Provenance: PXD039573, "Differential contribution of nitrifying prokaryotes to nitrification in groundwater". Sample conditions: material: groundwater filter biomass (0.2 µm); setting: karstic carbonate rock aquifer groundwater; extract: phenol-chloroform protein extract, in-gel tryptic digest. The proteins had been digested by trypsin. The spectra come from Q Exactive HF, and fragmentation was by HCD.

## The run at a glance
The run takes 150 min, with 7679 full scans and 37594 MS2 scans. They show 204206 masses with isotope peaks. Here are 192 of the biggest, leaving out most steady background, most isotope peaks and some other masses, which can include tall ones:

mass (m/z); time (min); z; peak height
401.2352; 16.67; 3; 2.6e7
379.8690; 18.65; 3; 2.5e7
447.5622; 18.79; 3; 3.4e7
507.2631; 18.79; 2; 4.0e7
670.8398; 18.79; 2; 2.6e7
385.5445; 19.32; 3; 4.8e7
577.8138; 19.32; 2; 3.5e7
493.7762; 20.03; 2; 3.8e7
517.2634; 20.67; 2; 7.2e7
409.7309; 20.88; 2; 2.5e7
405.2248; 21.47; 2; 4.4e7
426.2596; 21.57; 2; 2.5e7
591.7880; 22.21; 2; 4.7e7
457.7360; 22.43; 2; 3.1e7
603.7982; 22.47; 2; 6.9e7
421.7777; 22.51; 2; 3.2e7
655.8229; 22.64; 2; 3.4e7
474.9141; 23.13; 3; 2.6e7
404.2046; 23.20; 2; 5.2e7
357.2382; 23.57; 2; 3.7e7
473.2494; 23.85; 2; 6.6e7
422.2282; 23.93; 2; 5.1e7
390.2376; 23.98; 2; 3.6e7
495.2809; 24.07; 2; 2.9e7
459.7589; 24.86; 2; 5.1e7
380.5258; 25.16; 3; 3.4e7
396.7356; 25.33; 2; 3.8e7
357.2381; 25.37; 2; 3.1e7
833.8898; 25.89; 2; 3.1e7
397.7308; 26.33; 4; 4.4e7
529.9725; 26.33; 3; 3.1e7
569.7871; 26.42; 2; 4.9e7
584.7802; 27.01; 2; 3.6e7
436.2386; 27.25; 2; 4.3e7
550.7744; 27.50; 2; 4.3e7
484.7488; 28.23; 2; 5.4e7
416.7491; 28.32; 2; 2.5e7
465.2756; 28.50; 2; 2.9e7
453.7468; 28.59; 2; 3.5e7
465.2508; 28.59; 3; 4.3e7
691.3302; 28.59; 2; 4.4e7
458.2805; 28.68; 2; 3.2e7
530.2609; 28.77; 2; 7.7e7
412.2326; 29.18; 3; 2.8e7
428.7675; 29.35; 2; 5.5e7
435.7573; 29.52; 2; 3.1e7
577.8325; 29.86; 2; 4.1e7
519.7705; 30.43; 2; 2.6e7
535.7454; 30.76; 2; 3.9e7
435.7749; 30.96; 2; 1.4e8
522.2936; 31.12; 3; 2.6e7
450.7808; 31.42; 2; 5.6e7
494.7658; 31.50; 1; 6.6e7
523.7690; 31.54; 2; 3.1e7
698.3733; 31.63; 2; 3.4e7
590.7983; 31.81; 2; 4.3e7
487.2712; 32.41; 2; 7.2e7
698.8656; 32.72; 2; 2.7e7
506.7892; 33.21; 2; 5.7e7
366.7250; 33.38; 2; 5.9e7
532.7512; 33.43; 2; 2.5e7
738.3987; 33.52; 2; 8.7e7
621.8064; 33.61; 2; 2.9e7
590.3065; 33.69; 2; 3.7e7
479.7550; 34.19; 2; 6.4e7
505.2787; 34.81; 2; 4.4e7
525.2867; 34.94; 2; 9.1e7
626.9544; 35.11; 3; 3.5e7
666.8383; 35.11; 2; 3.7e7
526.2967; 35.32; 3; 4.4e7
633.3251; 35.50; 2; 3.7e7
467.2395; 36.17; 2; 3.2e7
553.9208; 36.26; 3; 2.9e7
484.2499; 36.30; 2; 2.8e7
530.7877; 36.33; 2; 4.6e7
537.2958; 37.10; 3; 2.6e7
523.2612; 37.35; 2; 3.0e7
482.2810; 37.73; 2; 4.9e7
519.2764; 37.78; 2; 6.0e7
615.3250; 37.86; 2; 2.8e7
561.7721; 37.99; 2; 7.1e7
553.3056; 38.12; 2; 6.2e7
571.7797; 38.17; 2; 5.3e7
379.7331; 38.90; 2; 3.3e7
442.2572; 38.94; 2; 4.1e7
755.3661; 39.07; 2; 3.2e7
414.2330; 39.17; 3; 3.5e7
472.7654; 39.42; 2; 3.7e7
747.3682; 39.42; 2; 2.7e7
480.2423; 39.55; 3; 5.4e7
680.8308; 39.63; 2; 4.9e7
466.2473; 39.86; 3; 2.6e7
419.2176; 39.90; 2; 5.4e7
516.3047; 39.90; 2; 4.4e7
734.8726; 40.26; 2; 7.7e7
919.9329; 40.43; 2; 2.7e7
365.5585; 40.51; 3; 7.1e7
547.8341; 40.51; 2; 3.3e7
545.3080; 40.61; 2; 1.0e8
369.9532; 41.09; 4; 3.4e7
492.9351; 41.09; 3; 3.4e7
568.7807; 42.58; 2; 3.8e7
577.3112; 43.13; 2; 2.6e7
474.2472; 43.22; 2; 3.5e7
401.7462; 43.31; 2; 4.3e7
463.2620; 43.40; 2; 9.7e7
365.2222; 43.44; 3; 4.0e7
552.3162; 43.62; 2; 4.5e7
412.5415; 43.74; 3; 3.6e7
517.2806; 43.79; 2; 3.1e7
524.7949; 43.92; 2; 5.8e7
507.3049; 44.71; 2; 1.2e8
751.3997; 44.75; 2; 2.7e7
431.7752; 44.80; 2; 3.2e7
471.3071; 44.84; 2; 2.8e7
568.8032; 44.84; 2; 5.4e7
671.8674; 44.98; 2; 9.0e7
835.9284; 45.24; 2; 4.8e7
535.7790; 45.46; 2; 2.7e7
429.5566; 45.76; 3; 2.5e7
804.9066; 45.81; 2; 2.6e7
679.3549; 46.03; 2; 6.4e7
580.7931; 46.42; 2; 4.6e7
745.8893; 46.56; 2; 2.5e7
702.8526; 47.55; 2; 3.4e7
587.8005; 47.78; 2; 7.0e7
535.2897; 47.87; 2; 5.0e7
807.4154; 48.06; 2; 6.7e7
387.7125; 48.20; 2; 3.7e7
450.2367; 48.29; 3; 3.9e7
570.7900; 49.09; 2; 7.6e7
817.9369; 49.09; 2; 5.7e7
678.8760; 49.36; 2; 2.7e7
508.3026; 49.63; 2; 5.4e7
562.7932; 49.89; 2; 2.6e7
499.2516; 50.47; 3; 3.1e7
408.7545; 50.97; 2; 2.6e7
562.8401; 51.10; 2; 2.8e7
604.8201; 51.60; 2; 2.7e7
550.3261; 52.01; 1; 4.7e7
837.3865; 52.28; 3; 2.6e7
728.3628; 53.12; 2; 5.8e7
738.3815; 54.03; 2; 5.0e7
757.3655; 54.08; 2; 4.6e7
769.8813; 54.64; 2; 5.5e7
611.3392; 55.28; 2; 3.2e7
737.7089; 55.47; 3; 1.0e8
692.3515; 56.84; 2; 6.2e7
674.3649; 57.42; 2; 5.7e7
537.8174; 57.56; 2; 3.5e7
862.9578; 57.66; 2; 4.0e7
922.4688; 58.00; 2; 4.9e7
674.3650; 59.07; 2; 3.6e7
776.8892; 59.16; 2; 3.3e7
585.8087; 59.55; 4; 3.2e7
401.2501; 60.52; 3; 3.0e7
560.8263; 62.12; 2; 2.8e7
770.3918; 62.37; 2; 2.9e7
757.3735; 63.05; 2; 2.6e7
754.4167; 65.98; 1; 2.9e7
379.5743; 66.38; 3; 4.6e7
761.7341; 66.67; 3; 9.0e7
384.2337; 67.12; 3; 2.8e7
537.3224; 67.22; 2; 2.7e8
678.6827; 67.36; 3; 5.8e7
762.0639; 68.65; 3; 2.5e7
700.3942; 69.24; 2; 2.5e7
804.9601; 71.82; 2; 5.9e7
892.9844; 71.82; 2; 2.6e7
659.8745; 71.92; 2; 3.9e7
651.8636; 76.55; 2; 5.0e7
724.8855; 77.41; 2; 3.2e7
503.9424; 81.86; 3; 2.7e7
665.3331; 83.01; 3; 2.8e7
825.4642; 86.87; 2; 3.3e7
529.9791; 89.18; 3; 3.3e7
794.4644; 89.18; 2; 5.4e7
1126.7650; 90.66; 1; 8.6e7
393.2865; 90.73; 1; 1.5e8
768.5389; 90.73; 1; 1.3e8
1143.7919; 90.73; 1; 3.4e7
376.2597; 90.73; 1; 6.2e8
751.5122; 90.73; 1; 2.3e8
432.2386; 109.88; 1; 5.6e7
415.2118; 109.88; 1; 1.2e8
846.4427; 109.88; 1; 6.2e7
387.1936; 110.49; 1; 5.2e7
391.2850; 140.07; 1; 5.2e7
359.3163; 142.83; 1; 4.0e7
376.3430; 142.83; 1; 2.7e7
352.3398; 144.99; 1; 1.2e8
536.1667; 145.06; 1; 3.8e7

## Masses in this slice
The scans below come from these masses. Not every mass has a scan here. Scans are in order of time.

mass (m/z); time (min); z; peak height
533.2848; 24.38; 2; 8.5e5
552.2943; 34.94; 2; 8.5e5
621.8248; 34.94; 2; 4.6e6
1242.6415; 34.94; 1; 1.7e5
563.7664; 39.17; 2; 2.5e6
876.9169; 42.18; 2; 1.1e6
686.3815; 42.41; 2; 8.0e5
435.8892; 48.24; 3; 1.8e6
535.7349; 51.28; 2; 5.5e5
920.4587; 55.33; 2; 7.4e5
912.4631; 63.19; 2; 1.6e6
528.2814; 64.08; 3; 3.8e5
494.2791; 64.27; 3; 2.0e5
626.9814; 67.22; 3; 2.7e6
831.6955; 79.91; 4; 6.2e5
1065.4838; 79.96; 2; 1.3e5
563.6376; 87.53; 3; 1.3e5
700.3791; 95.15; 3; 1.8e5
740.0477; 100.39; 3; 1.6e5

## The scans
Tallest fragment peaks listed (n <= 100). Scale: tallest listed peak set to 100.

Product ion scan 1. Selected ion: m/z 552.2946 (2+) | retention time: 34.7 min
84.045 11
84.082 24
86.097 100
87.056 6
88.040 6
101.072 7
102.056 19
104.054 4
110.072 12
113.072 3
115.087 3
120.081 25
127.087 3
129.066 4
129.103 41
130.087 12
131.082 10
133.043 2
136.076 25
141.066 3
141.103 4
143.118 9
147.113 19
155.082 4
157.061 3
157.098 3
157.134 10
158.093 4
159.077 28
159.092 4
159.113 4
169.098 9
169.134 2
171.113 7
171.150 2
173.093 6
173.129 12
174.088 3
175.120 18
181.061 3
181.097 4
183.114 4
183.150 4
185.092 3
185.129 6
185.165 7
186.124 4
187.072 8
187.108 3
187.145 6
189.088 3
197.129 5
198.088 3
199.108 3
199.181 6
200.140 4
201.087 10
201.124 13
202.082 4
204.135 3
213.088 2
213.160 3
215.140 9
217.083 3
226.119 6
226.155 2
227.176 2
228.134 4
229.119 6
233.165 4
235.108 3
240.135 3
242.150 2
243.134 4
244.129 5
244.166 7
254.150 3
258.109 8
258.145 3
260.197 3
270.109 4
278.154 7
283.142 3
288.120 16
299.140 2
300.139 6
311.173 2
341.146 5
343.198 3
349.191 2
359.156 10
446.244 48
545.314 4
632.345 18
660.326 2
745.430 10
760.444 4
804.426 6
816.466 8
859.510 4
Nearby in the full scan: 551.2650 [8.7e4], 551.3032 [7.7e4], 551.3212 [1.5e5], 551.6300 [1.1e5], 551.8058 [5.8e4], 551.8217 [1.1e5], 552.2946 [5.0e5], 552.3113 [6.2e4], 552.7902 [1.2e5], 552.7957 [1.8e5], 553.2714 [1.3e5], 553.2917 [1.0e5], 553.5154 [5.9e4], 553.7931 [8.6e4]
Fragment annotation:
y1 +K	147.113
y2 +M	278.154
y3 +A	349.191
y4 +P	446.244
y5 +V	545.314
y6 +S	632.345
y7 +I	745.430
y8 +A	816.466
b2 +TG	159.077
b3 +E	288.120
b4 +A	359.156
y1-H2O	129.103
y1-NH3	130.087
b2-H2O	141.066
b3-H2O	270.109
b4-H2O	341.146
a2	131.082
int(GEA)	258.109
int(PAM)	300.139
Imm-E-H2O	84.045
Imm-K-NH3	84.082
Imm-L/I	86.097
Imm-E	102.056
Imm-M	104.054
Best match: TGEAISVPAMK [99%]

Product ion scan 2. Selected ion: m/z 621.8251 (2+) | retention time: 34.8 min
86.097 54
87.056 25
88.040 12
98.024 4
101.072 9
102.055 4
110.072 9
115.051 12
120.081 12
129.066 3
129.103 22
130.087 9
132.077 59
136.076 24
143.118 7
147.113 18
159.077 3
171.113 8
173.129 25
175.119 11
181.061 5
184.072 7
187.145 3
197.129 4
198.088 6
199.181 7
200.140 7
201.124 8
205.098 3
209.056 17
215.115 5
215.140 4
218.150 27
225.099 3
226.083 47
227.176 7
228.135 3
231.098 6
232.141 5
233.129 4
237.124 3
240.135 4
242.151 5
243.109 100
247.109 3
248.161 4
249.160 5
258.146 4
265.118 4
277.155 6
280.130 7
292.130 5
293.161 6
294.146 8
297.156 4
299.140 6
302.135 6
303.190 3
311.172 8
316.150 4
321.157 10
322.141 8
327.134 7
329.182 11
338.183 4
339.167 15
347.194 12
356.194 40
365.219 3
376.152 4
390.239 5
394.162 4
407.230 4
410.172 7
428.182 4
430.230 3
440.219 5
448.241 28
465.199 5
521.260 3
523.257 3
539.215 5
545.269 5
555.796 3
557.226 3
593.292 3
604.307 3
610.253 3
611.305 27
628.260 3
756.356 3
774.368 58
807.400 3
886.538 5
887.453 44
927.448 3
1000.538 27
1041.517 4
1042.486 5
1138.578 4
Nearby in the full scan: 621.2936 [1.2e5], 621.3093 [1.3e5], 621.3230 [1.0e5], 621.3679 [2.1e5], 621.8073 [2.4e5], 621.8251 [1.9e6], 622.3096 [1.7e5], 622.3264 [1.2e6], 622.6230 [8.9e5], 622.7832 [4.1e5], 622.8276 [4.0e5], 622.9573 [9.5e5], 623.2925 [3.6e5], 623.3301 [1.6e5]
Fragment annotation:
y1 +K	147.113
y2 +A	218.150
y3 +E	347.194
y4 +T	448.241
y5 +Y	611.305
y6 +Y	774.368
y7 +I	887.453
y8 +L	1000.538
b2 +NQ	243.109
b3 +L	356.194
y1-H2O	129.103
y1-NH3	130.087
y2-H2O	200.140
y2-NH3	201.124
y3-H2O	329.182
y4-H2O	430.230
y5-H2O	593.292
y6-H2O	756.356
y9-H2O 2+	555.796
b2-H2O	225.099
b2-NH3	226.083
b3-H2O	338.183
b3-NH3	339.167
a1	87.056
a2	215.115
int(LI-CO)	199.181
int(LI)	227.176
int(TE)	231.098
int(YT-CO)	237.124
int(QL)	242.151
int(YT-H2O)	247.109
int(IY-CO)	249.160
int(YT)	265.118
int(IY)	277.155
int(YY-CO)	299.140
int(TEA)	302.135
int(YY)	327.134
int(YTE-H2O)	376.152
int(LIY)	390.239
int(YTE)	394.162
int(YYT-H2O)	410.172
int(YYT)	428.182
int(IYY)	440.219
int(YTEA)	465.199
int(YYTE)	557.226
Imm-L/I	86.097
Imm-Q	101.072
Imm-E	102.055
Imm-Y	136.076
Best match: NQLIYYTEAK [99%]

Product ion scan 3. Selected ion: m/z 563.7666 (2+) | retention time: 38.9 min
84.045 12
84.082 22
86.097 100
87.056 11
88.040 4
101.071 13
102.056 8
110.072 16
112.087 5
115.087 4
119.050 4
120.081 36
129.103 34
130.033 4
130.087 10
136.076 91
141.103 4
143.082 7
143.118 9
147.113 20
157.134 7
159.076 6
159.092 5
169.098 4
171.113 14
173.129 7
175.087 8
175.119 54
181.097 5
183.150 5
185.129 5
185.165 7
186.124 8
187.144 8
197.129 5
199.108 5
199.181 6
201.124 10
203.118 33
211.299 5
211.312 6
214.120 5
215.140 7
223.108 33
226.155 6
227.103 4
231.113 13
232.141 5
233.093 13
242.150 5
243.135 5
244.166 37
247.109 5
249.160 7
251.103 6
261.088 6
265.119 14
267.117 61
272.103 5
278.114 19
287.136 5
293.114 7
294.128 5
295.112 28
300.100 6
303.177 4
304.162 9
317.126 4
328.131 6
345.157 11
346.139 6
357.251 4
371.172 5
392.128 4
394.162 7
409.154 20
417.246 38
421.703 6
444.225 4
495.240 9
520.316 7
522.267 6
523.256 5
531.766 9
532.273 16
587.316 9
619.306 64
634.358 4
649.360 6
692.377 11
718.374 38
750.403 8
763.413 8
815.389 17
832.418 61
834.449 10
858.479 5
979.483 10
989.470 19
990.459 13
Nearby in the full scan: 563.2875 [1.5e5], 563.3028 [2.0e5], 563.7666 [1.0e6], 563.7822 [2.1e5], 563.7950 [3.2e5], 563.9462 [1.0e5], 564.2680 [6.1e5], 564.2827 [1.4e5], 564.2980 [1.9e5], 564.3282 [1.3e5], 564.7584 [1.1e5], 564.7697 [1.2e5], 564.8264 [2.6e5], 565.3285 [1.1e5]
Fragment annotation:
y1 +R	175.119
y2 +E	304.162
y3 +I	417.246
y4 +D	532.273
y5 +S	619.306
y6 +V	718.374
y7 +N	832.418
b2 +MY	295.112
b3 +N	409.154
y2-NH3	287.136
y7-NH3	815.389
b3-NH3	392.128
a2	267.117
int(NV-CO)	186.124
int(NV)	214.120
int(IE-CO)	215.140
int(IE)	243.135
int(YN)	278.114
Imm-E-H2O	84.045
Imm-L/I	86.097
Imm-N	87.056
Imm-D	88.040
Imm-E	102.056
Imm-R-NH3	112.087
Imm-Y	136.076
Best match: MYNVSDIER [98%]

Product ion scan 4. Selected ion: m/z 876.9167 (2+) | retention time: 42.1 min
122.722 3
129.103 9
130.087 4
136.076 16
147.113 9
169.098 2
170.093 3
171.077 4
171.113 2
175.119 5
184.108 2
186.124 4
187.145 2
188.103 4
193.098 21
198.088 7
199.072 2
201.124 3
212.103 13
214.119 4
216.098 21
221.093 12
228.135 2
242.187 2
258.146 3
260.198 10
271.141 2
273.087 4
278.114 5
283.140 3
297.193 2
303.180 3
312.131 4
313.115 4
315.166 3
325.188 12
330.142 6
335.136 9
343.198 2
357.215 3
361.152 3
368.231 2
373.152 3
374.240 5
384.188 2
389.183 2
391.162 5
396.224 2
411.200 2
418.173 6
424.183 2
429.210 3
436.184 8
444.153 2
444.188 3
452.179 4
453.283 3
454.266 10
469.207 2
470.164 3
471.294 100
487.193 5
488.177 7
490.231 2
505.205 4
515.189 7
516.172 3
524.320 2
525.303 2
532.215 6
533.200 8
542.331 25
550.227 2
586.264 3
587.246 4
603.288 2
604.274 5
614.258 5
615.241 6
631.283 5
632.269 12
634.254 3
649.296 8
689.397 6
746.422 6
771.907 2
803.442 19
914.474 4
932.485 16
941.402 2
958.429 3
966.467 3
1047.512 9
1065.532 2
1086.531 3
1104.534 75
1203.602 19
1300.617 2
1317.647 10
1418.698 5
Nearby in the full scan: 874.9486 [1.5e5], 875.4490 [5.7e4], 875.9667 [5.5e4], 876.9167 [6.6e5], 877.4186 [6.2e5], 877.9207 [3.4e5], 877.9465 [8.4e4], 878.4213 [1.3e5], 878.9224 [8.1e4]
Fragment annotation:
y1 +K	147.113
y2 +L	260.198
y3 +N	374.240
y4 +P	471.294
y5 +A	542.331
y6 +F	689.397
y7 +G	746.422
y8 +G	803.442
y9 +E	932.485
y10 +D	1047.512
y11 +G	1104.534
y12 +V	1203.602
y13 +N	1317.647
y14 +T	1418.698
b2 +GY	221.093
b3 +N	335.136
b4 +T	436.184
b5 +N	550.227
b6 +V	649.296
y1-H2O	129.103
y1-NH3	130.087
y2-H2O	242.187
y3-NH3	357.215
y4-H2O	453.283
y4-NH3	454.266
y5-NH3	525.303
y9-H2O	914.474
y11-H2O	1086.531
y13-NH3	1300.617
b4-H2O	418.173
b5-H2O	532.215
b5-NH3	533.200
b6-H2O	631.283
b6-NH3	632.269
a2	193.098
int(AP)	169.098
int(PN-CO)	184.108
int(NV-CO)	186.124
int(NT-CO)	188.103
int(NT-H2O)	198.088
int(PN)	212.103
int(NV)	214.119
int(NT)	216.098
int(NL)	228.135
int(NVG)	271.141
int(YN)	278.114
int(APN)	283.140
int(NTN-H2O)	312.131
int(TNV)	315.166
int(PNL)	325.188
int(NTN)	330.142
int(EGGF)	391.162
int(APNL)	396.224
int(NTNV)	429.210
Imm-Y	136.076
Best match: GYNTNVGDEGGFAPNLK [99%]

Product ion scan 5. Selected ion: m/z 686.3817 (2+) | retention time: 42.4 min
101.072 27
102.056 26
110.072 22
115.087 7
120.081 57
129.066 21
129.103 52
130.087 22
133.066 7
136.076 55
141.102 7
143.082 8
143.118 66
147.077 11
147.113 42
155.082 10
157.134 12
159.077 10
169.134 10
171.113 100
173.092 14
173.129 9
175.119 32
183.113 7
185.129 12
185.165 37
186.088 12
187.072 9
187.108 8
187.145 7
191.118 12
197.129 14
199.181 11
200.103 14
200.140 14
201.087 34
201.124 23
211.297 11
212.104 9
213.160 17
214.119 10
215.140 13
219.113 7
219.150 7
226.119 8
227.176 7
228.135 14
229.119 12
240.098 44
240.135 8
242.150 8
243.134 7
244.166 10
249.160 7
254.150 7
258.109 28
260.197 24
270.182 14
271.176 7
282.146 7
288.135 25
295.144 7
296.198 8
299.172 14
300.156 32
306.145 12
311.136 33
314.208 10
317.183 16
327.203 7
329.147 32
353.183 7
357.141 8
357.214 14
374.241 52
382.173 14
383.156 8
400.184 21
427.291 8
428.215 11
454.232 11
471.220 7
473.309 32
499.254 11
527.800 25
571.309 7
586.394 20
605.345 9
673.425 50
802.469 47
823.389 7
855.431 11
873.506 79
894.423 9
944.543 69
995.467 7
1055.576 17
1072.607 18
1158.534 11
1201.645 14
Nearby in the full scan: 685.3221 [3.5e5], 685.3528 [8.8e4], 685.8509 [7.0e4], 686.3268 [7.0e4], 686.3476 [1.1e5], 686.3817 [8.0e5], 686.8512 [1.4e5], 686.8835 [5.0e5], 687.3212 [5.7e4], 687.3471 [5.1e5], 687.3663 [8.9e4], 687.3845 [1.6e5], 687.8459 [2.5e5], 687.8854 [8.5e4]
Fragment annotation:
y1 +K	147.113
y2 +I	260.197
y3 +N	374.241
y4 +V	473.309
y5 +L	586.394
y6 +S	673.425
y7 +E	802.469
y8 +A	873.506
y9 +A	944.543
y10 +Q	1072.607
y11 +E	1201.645
b2 +VA	171.113
b3 +E	300.156
b4 +Q	428.215
b5 +A	499.254
y1-H2O	129.103
y1-NH3	130.087
y3-NH3	357.214
y10-NH3	1055.576
y10-H2O 2+	527.800
b3-H2O	282.146
a2	143.118
int(AEQ-H2O)	311.136
int(LVN)	327.203
int(AEQ)	329.147
int(AEQA)	400.184
Imm-Q	101.072
Imm-E	102.056
Best match: VAEQAAESLVNIK [99%]

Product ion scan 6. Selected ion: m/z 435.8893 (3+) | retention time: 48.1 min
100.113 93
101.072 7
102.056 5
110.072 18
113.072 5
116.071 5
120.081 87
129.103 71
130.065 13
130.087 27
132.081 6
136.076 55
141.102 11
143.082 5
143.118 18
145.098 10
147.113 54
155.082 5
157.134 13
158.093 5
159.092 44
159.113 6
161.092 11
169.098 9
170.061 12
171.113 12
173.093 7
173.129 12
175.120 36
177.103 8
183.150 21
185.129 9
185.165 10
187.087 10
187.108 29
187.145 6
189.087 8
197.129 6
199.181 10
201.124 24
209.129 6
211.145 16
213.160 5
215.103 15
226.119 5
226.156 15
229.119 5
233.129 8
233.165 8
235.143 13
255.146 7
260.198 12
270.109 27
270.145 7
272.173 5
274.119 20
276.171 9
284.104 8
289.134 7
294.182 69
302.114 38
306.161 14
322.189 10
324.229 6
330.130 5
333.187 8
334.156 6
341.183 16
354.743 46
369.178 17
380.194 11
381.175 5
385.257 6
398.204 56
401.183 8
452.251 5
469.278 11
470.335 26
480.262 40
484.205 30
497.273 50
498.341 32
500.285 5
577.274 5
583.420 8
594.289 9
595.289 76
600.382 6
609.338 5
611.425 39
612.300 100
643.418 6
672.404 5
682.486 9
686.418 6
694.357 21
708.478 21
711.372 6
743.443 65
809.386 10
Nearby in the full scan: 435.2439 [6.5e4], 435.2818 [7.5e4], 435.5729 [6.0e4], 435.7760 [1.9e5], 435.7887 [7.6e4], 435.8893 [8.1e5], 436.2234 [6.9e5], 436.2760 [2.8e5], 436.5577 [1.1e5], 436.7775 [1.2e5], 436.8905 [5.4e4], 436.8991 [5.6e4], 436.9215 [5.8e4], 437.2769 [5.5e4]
Fragment annotation:
y1 +K	147.113
y2 +F	294.182
y3 +W	480.262
y4 +D	595.289
y5 +V	694.357
y6 +D	809.386
b2 +KP	226.156
b4 +GD	398.204
b5 +V	497.273
b6 +D	612.300
b7 +V	711.372
y1-H2O	129.103
y1-NH3	130.087
y2-H2O	276.171
y4-H2O	577.274
b2-NH3	209.129
b4-H2O	380.194
b4-NH3	381.175
b6-H2O	594.289
a5	469.278
int(PGD)	270.109
int(DVD)	330.130
int(PGDV)	369.178
int(VDW)	401.183
int(PGDVD)	484.205
Imm-F	120.081
Imm-W	159.092
Best match: KPGDVDVDWFK [75%]

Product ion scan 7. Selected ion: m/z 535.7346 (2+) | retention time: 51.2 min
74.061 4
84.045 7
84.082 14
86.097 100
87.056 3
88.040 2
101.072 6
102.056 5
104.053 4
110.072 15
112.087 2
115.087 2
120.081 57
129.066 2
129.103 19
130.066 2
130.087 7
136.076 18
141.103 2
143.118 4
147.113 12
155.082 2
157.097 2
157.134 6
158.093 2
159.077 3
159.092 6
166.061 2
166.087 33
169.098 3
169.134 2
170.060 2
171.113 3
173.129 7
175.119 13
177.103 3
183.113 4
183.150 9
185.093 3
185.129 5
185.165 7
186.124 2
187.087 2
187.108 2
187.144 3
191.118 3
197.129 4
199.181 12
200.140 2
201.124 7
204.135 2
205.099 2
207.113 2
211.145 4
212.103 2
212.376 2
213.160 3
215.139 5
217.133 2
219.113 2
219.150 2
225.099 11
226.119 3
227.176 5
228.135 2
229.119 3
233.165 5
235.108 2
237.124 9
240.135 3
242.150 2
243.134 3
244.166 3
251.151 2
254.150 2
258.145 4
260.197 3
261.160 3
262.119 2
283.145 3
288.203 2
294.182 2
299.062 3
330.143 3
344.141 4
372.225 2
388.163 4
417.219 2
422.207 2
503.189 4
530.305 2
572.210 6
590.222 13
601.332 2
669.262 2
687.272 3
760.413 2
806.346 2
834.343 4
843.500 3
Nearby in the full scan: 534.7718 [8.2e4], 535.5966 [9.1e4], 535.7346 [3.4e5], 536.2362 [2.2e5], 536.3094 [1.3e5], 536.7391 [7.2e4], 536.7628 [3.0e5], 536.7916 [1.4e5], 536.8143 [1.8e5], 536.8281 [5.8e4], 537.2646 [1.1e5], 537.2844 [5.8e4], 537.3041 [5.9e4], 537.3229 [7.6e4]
Fragment annotation:
y1 +F	166.087
y2 +A	237.124
b2 +SH	225.099
b3 +Y	388.163
b4 +D	503.189
b5 +S	590.222
b6 +P	687.272
b6 2+	344.141
b7 +F	834.343
y2-H2O	219.113
b5-H2O	572.210
b6-H2O	669.262
a7	806.346
Imm-D	88.040
Imm-H	110.072
Imm-F	120.081
Imm-Y	136.076
Best match: SHYDSPFAF [99%]

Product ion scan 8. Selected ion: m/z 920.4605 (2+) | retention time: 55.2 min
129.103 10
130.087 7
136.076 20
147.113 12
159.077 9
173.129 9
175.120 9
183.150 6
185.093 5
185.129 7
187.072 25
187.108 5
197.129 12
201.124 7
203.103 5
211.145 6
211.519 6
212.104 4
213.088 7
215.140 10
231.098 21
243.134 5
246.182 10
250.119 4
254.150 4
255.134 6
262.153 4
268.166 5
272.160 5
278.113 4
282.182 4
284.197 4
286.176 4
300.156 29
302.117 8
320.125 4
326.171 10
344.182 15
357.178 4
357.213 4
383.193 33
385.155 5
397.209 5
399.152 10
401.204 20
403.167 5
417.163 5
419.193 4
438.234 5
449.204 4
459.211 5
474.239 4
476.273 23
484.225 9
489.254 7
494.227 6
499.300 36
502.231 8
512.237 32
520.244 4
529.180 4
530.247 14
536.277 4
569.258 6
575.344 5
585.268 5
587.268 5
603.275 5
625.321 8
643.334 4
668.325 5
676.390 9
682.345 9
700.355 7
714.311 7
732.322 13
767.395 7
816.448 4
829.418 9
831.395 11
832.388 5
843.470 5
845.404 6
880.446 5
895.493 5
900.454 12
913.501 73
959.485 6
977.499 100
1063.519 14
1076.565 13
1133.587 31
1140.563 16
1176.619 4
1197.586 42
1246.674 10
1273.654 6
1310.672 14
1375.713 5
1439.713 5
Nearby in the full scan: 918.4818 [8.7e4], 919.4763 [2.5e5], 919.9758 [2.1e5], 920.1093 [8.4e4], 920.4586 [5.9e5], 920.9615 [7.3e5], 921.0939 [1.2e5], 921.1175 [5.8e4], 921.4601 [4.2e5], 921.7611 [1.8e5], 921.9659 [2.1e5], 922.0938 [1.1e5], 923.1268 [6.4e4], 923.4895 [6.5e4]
Fragment annotation:
y1 +K	147.113
y2 +V	246.182
y4 +TE	476.273
y5 +V	575.344
y6 +T	676.390
y8 +GM(ox)	880.446
y9 +P	977.499
y9 2+	489.254
y10 +Y	1140.563
y11 +G	1197.586
y12 +L	1310.672
y13 +E	1439.713
b2 +DA	187.072
b3 +L	300.156
b4 +T	401.204
b5 +E	530.247
b6 +L	643.334
b7 +G	700.355
y1-H2O	129.103
y1-NH3	130.087
y3-H2O	357.213
y8-CH4SO	816.448
y9-CH4SO	913.501
y9-H2O	959.485
y10-CH4SO	1076.565
y11-CH4SO	1133.587
y12-CH4SO	1246.674
y13-CH4SO	1375.713
b4-H2O	383.193
b5-H2O	512.237
b6-H2O	625.321
b7-H2O	682.345
b8-H2O	845.404
a2	159.077
a3	272.160
int(TV-CO)	173.129
int(AL)	185.129
int(LT-H2O)	197.129
int(TV)	201.124
int(TE-CO)	203.103
int(TE-H2O)	213.088
int(LT)	215.140
int(TE)	231.098
int(EL)	243.134
int(ALT-H2O)	268.166
int(ALT)	286.176
int(PGM(ox))	302.117
int(LTE-H2O)	326.171
int(LTE)	344.182
int(PGM(ox)T)	403.167
int(M(ox)TVT)	449.204
int(PGM(ox)TV)	502.231
Imm-Y	136.076
Best match: DALTELGYPGM(ox)TVTEVK [98%]

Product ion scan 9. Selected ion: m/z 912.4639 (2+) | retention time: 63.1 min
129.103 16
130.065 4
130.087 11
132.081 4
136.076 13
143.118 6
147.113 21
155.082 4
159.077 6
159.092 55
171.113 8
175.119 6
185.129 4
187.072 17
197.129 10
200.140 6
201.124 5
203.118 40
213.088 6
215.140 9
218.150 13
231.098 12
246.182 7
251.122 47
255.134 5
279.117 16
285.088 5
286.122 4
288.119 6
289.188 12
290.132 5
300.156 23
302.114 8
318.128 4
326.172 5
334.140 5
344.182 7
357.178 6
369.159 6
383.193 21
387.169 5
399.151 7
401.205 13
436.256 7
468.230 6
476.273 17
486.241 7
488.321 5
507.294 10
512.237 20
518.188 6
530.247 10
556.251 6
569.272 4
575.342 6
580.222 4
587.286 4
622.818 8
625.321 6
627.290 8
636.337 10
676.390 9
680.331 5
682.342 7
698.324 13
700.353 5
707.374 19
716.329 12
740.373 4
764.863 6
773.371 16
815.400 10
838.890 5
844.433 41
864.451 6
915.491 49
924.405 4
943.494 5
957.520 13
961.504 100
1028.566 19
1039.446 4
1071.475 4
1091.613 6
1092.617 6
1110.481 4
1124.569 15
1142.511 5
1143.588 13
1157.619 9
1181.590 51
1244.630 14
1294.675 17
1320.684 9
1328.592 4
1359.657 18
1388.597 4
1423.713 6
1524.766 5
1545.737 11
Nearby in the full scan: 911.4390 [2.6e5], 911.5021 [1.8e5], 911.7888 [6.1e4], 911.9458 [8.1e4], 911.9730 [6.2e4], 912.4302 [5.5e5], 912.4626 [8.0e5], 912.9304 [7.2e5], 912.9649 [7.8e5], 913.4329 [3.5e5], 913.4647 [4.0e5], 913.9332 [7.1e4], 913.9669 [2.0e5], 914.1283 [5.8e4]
Compared with scan 8, the neutral mass is about 15.99 Da lighter. Shared peaks include scan 8's b4, b5, b7, y1, y2, y4, y5 and y6. Shifted by that mass: scan 8's y8 to 864.451, y9 to 961.504, y10 to 1124.569, y11 to 1181.590, y12 to 1294.675.
Fragment annotation:
y1 +K	147.113
y2 +V	246.182
y4 +TE	476.273
y5 +V	575.342
y6 +T	676.390
y8 +GM	864.451
y9 +P	961.504
y10 +Y	1124.569
y11 +G	1181.590
y12 +L	1294.675
y13 +E	1423.713
y14 +T	1524.766
b2 +DA	187.072
b3 +L	300.156
b4 +T	401.205
b5 +E	530.247
b7 +LG	700.353
y1-H2O	129.103
y1-NH3	130.087
y9-H2O	943.494
b4-H2O	383.193
b5-H2O	512.237
b6-H2O	625.321
b7-H2O	682.342
a2	159.077
int(PGM)	286.122
int(LTE-H2O)	326.172
int(LTE)	344.182
int(PGMT)	387.169
int(PGMTV)	486.241
int(PGMTVT)	587.286
Imm-Y	136.076
Best match: DALTELGYPGMTVTEVK [99%]

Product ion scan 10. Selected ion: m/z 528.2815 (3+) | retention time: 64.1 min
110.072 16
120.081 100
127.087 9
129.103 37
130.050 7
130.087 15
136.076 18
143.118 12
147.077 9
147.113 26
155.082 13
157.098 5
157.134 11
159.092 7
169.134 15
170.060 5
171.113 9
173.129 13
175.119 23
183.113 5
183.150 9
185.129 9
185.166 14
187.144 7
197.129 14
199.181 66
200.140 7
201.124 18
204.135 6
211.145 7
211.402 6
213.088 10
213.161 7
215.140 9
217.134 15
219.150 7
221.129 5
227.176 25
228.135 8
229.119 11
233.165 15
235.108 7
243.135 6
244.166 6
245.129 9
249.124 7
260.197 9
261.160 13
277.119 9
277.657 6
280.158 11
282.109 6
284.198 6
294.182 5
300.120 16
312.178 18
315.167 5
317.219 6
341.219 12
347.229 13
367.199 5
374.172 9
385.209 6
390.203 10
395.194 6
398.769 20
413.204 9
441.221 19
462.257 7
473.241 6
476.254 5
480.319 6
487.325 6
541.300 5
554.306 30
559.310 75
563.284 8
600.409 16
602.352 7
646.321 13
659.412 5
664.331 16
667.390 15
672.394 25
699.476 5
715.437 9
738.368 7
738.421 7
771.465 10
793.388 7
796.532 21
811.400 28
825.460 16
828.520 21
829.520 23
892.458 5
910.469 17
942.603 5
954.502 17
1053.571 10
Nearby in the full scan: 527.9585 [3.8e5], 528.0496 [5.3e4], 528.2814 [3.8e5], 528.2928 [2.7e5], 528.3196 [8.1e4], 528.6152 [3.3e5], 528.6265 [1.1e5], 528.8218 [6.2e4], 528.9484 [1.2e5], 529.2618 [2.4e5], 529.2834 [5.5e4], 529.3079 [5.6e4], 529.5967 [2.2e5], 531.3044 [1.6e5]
Fragment annotation:
y1 +R	175.119
y2 +H	312.178
y3 +E	441.221
y4 +L	554.306
y4 2+	277.657
y5 +L	667.390
y6 +A	738.421
y7 +S	825.460
y8 +E	954.502
y9 +V	1053.571
b2 +VG	157.098
a2	129.103
int(PFE)	374.172
int(PFEV)	473.241
Imm-H	110.072
Imm-F	120.081
Best match: VGPFEVESALLEHR [99%]

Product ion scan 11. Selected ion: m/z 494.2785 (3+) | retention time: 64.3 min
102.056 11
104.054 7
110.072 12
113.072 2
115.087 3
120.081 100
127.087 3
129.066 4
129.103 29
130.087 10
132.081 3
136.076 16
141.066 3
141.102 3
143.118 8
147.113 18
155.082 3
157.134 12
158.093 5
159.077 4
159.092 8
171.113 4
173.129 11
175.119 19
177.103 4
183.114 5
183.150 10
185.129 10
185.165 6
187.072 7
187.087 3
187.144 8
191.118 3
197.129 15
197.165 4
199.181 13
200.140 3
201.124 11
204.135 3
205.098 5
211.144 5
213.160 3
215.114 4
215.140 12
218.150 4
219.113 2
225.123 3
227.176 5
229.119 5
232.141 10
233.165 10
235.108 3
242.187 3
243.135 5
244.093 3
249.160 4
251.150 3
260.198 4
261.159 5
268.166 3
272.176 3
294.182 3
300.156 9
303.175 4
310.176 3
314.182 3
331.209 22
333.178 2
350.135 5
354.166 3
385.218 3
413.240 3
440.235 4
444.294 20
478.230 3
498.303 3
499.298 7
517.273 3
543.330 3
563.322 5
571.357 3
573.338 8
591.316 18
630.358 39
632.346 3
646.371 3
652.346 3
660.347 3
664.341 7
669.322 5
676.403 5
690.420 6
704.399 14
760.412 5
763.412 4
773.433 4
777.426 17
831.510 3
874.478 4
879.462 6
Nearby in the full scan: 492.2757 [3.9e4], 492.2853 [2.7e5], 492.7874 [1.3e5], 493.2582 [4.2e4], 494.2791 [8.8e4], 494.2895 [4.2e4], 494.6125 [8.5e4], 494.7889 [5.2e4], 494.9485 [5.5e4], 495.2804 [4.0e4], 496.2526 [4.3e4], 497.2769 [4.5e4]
Fragment annotation:
y1 +R	175.119
y2 +G	232.141
y3 +V	331.209
y4 +I	444.294
y5 +E	573.338
y6 +G	630.358
y7 +F	777.426
b4	478.230
b5 +L	591.316
b6 +L	704.399
y1-NH3	158.093
y2-NH3	215.114
y3-NH3	314.182
a5	563.322
a6	676.403
int(DAL)	300.156
int(YDA)	350.135
int(DALL)	413.240
Imm-E	102.056
Imm-F	120.081
Imm-Y	136.076
Best match: KYDALLFGEIVGR [99%]

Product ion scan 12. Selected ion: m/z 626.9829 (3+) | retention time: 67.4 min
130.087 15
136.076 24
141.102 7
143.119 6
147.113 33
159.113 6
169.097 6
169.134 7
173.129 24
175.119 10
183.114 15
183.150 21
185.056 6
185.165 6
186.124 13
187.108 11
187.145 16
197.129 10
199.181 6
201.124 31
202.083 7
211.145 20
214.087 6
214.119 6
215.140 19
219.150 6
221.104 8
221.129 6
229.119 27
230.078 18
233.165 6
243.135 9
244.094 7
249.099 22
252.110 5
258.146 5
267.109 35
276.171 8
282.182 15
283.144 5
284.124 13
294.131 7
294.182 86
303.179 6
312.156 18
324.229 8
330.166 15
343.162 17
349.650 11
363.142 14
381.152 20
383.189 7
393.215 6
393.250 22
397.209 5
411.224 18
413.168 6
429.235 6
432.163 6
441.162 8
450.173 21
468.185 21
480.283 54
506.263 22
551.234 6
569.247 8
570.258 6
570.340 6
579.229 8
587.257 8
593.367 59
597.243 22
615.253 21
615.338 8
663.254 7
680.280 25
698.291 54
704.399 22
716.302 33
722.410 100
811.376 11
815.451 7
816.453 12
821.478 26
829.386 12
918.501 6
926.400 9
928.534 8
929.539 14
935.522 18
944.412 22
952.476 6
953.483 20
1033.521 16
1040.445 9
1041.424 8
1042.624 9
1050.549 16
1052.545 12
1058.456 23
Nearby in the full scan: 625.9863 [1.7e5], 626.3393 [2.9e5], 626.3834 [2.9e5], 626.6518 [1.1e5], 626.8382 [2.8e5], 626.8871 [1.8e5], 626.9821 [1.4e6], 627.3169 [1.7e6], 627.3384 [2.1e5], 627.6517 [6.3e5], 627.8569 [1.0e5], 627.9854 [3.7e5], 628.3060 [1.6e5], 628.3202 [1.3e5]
Fragment annotation:
y1 +K	147.113
y2 +F	294.182
y3 +V	393.250
y3 2+	197.129
y4 +S	480.283
y5 +I	593.367
y6 +E	722.410
b2 +EH	267.109
b3 +N	381.152
b4 +S	468.185
b5 +F	615.253
y1-NH3	130.087
y2-H2O	276.171
y6-H2O	704.399
b2-H2O	249.099
b3-H2O	363.142
b4-H2O	450.173
b5-H2O	597.243
b10-H2O 2+	570.258
a5	587.257
int(EIS-H2O)	312.156
int(EIS)	330.166
int(LDN)	343.162
int(EISV)	429.235
Best match: EHNSFSLDNIEISVFK [99%]

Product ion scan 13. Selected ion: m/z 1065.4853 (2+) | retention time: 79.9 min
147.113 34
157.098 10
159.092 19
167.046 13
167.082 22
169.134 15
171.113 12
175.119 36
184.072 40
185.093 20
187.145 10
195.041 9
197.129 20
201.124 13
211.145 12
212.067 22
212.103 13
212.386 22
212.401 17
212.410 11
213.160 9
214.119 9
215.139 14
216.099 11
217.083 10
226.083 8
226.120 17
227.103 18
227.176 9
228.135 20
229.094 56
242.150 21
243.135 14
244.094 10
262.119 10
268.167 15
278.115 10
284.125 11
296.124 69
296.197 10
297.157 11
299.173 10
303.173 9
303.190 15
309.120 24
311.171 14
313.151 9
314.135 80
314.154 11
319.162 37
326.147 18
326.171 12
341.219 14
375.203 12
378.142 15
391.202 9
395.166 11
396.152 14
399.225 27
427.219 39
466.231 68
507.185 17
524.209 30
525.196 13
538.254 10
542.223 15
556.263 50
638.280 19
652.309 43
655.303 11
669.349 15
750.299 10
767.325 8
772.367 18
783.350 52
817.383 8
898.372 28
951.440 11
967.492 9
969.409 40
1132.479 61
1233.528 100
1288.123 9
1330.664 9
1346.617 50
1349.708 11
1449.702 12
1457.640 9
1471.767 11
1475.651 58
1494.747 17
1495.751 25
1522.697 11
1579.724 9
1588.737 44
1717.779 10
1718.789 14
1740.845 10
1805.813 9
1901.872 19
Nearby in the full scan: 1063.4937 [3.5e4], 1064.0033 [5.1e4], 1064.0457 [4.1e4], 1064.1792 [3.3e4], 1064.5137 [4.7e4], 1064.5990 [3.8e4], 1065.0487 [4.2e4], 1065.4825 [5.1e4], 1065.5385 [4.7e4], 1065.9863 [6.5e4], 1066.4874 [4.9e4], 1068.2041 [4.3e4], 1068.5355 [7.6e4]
Fragment annotation:
y1 +K	147.113
y3 +GD	319.162
y4 +F	466.231
y5 +W	652.309
y6 +M	783.350
y7 +D	898.372
y8 +A	969.409
y9 +Y	1132.479
y10 +T	1233.528
y11 +I	1346.617
y12 +E	1475.651
y13 +I	1588.737
y14 +E	1717.779
y16 +PS	1901.872
y16 2+	951.440
b2 +NN	229.094
b3 +P	326.147
b5 +SE	542.223
b6 +I	655.303
y12-H2O	1457.640
b2-NH3	212.067
b3-NH3	309.120
b4-H2O	395.166
b4-NH3	396.152
b5-H2O	524.209
b5-NH3	525.196
b6-NH3	638.280
b7-NH3	767.325
int(PS-CO)	157.098
int(PS-H2O)	167.082
int(PS)	185.093
int(IT-CO)	187.145
int(IT-H2O)	197.129
int(NP)	212.103
int(IT)	215.139
int(SE)	217.083
int(EI)	243.135
int(PSE-H2O)	296.124
int(PSE)	314.135
int(PSEI)	427.219
int(PSEIE)	556.263
int(PSEIEI)	669.349
Imm-W	159.092
y14 13C	1718.789
Best match: NNPSEIEITYADMWFGDK [99%]

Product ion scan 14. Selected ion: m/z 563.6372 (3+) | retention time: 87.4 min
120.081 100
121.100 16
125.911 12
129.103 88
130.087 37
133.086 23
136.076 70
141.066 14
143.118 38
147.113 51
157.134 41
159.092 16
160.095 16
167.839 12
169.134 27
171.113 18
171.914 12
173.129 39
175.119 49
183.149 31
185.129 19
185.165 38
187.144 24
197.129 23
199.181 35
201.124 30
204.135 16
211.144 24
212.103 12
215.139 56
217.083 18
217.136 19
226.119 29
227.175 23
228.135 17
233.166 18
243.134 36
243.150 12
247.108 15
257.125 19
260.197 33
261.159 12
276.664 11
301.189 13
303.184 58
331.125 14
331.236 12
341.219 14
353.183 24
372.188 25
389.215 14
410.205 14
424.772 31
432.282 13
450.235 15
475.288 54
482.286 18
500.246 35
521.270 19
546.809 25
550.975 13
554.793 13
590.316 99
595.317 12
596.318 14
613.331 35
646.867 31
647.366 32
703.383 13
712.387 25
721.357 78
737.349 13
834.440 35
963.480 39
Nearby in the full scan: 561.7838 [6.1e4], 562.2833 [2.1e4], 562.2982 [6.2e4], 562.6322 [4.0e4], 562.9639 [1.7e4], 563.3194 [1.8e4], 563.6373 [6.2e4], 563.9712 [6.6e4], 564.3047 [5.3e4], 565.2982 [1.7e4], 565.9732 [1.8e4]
Fragment annotation:
y1 +K	147.113
y2 +L	260.197
y3 +A	331.236
y5 +GS	475.288
y6 +D	590.316
y7 +M	721.357
y8 +L	834.440
y9 +E	963.480
b4	372.188
b5 +Q	500.246
b6 +L	613.331
y1-H2O	129.103
y1-NH3	130.087
y4-NH3 2+	201.124
b3-H2O	226.119
int(DGSA)	331.125
Best match: GSVQQLIELMDGSALK [99%]

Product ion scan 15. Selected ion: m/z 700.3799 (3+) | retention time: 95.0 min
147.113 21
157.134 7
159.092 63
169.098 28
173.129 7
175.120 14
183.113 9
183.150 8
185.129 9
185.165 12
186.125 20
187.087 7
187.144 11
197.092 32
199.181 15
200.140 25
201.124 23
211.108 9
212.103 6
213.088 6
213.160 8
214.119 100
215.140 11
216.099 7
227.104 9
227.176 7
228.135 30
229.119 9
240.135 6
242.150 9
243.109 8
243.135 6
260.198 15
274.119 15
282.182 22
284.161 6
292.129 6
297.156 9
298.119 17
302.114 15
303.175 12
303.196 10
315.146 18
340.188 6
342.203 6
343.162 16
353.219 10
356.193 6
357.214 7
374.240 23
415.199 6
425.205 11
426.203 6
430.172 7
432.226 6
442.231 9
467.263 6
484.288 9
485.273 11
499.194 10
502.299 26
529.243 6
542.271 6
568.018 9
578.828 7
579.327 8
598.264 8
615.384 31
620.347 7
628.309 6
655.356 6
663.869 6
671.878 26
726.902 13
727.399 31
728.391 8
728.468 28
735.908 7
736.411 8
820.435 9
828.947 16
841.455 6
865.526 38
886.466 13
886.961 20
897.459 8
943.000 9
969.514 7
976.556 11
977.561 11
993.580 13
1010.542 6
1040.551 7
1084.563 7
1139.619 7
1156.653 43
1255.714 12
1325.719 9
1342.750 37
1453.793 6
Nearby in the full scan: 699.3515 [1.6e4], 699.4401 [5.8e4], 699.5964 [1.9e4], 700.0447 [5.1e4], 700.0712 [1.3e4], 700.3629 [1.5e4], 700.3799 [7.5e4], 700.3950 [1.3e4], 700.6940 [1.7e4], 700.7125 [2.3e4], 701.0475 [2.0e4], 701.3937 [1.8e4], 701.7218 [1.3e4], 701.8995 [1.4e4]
Fragment annotation:
y1 +K	147.113
y2 +L	260.198
y3 +N	374.240
y4 +Q	502.299
y5 +I	615.384
y6 +L	728.468
y7 +H	865.526
y8 +Q	993.580
y9 +Y	1156.653
y9 2+	578.828
y10 +V	1255.714
y11 +S	1342.750
y11 2+	671.878
y12 2+ +Q	735.908
y13 2+ +W	828.947
y14 2+ +D	886.466
y15 2+ +L	943.000
b2 +VN	214.119
b4 +LD	442.231
b5 +W	628.309
y3-NH3	357.214
y4-H2O	484.288
y4-NH3	485.273
y8-NH3	976.556
y9-NH3	1139.619
y11-NH3	1325.719
y12-NH3	1453.793
y12-H2O 2+	726.902
y12-NH3 2+	727.399
y13-NH3 2+	820.435
b2-NH3	197.092
b4-NH3	425.205
a2	186.125
int(LI-CO)	199.181
int(NL-CO)	200.140
int(LD-CO)	201.124
int(QS)	216.099
int(LI)	227.176
int(NL)	228.135
int(LD)	229.119
int(IQ)	242.150
int(QN)	243.109
int(DW-CO)	274.119
int(YQ)	292.129
int(DW)	302.114
int(WQ)	315.146
int(NLD)	343.162
int(IQN)	356.193
int(LDW)	415.199
int(DWQ)	430.172
int(NLDW)	529.243
int(YQHL)	542.271
Imm-W	159.092
y9 2+ 13C	579.327
y12 2+ 13C	736.411
y14 2+ 13C	886.961
y8-NH3 13C	977.561
Best match: VNLDWQSVYQHLIQNLK selected as M+1 [99%]

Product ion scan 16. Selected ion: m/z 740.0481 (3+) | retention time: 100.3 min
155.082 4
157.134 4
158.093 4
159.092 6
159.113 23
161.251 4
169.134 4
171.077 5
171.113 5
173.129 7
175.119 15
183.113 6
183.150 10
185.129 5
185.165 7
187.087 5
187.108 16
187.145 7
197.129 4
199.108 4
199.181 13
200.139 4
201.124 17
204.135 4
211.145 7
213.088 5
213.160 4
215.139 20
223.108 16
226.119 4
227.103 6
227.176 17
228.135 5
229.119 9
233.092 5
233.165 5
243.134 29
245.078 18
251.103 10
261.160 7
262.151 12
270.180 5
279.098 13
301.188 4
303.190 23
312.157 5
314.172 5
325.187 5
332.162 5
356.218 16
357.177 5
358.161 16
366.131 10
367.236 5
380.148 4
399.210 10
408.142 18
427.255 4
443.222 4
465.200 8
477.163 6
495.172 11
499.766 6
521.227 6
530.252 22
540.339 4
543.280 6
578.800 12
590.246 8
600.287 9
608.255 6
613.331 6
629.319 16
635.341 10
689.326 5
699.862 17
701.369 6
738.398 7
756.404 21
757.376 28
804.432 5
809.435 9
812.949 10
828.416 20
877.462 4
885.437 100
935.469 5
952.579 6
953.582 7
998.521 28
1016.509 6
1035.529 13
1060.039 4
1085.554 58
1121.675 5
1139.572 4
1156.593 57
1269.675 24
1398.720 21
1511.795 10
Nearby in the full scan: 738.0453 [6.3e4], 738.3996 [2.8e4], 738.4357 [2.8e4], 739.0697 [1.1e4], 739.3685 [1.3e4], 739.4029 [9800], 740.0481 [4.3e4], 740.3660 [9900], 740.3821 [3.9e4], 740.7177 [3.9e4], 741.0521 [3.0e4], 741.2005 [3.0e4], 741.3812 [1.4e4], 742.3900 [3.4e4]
Fragment annotation:
y1 +R	175.119
y2 +S	262.151
y3 +H	399.210
y4 +M	530.252
y5 +V	629.319
y6 +Q	757.376
y7 +A	828.416
y8 +G	885.437
y8 2+	443.222
y9 +L	998.521
y9 2+	499.766
y10 +S	1085.554
y10 2+	543.280
y11 +A	1156.593
y11 2+	578.800
y12 +L	1269.675
y12 2+	635.341
y13 +E	1398.720
y13 2+	699.862
y14 +L	1511.795
y14 2+	756.404
y15 2+ +I	812.949
y16 2+ +E	877.462
y18 2+ +YD	1016.509
y19 2+ +S	1060.039
b2 +VS	187.108
b4 +YD	465.200
y1-NH3	158.093
y11-NH3	1139.572
y15-NH3 2+	804.432
b3-H2O	332.162
a2	159.113
int(LA-CO)	157.134
int(LG)	171.113
int(SL-CO)	173.129
int(SL-H2O)	183.113
int(LA)	185.129
int(IL-CO)	199.181
int(QV-CO)	200.139
int(SL)	201.124
int(EI-CO)	215.139
int(SY-CO)	223.108
int(IL)	227.176
int(QV)	228.135
int(SY-H2O)	233.092
int(EI)	243.134
int(DE)	245.078
int(SY)	251.103
int(YD)	279.098
int(ELA)	314.172
int(EIL)	356.218
int(DEI)	358.161
int(SYD)	366.131
int(YDE)	408.142
int(LELA)	427.255
int(SYDE)	495.172
int(YDEI)	521.227
Best match: VSYDEILELASLGAQVMHSR [99%]

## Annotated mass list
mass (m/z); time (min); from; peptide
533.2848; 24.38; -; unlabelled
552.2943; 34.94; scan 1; TGEAISVPAMK
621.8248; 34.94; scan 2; NQLIYYTEAK
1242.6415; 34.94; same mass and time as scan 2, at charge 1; NQLIYYTEAK
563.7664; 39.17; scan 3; MYNVSDIER
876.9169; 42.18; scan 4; GYNTNVGDEGGFAPNLK
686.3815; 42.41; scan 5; VAEQAAESLVNIK
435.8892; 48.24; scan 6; KPGDVDVDWFK (uncertain)
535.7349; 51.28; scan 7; SHYDSPFAF
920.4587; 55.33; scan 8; DALTELGYPGM(ox)TVTEVK
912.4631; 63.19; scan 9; DALTELGYPGMTVTEVK
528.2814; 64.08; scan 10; VGPFEVESALLEHR
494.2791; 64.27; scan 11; KYDALLFGEIVGR
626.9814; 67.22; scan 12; EHNSFSLDNIEISVFK
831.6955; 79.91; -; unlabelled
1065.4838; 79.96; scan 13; NNPSEIEITYADMWFGDK
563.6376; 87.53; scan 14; GSVQQLIELMDGSALK
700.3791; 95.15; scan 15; VNLDWQSVYQHLIQNLK selected as M+1
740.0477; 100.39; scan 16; VSYDEILELASLGAQVMHSR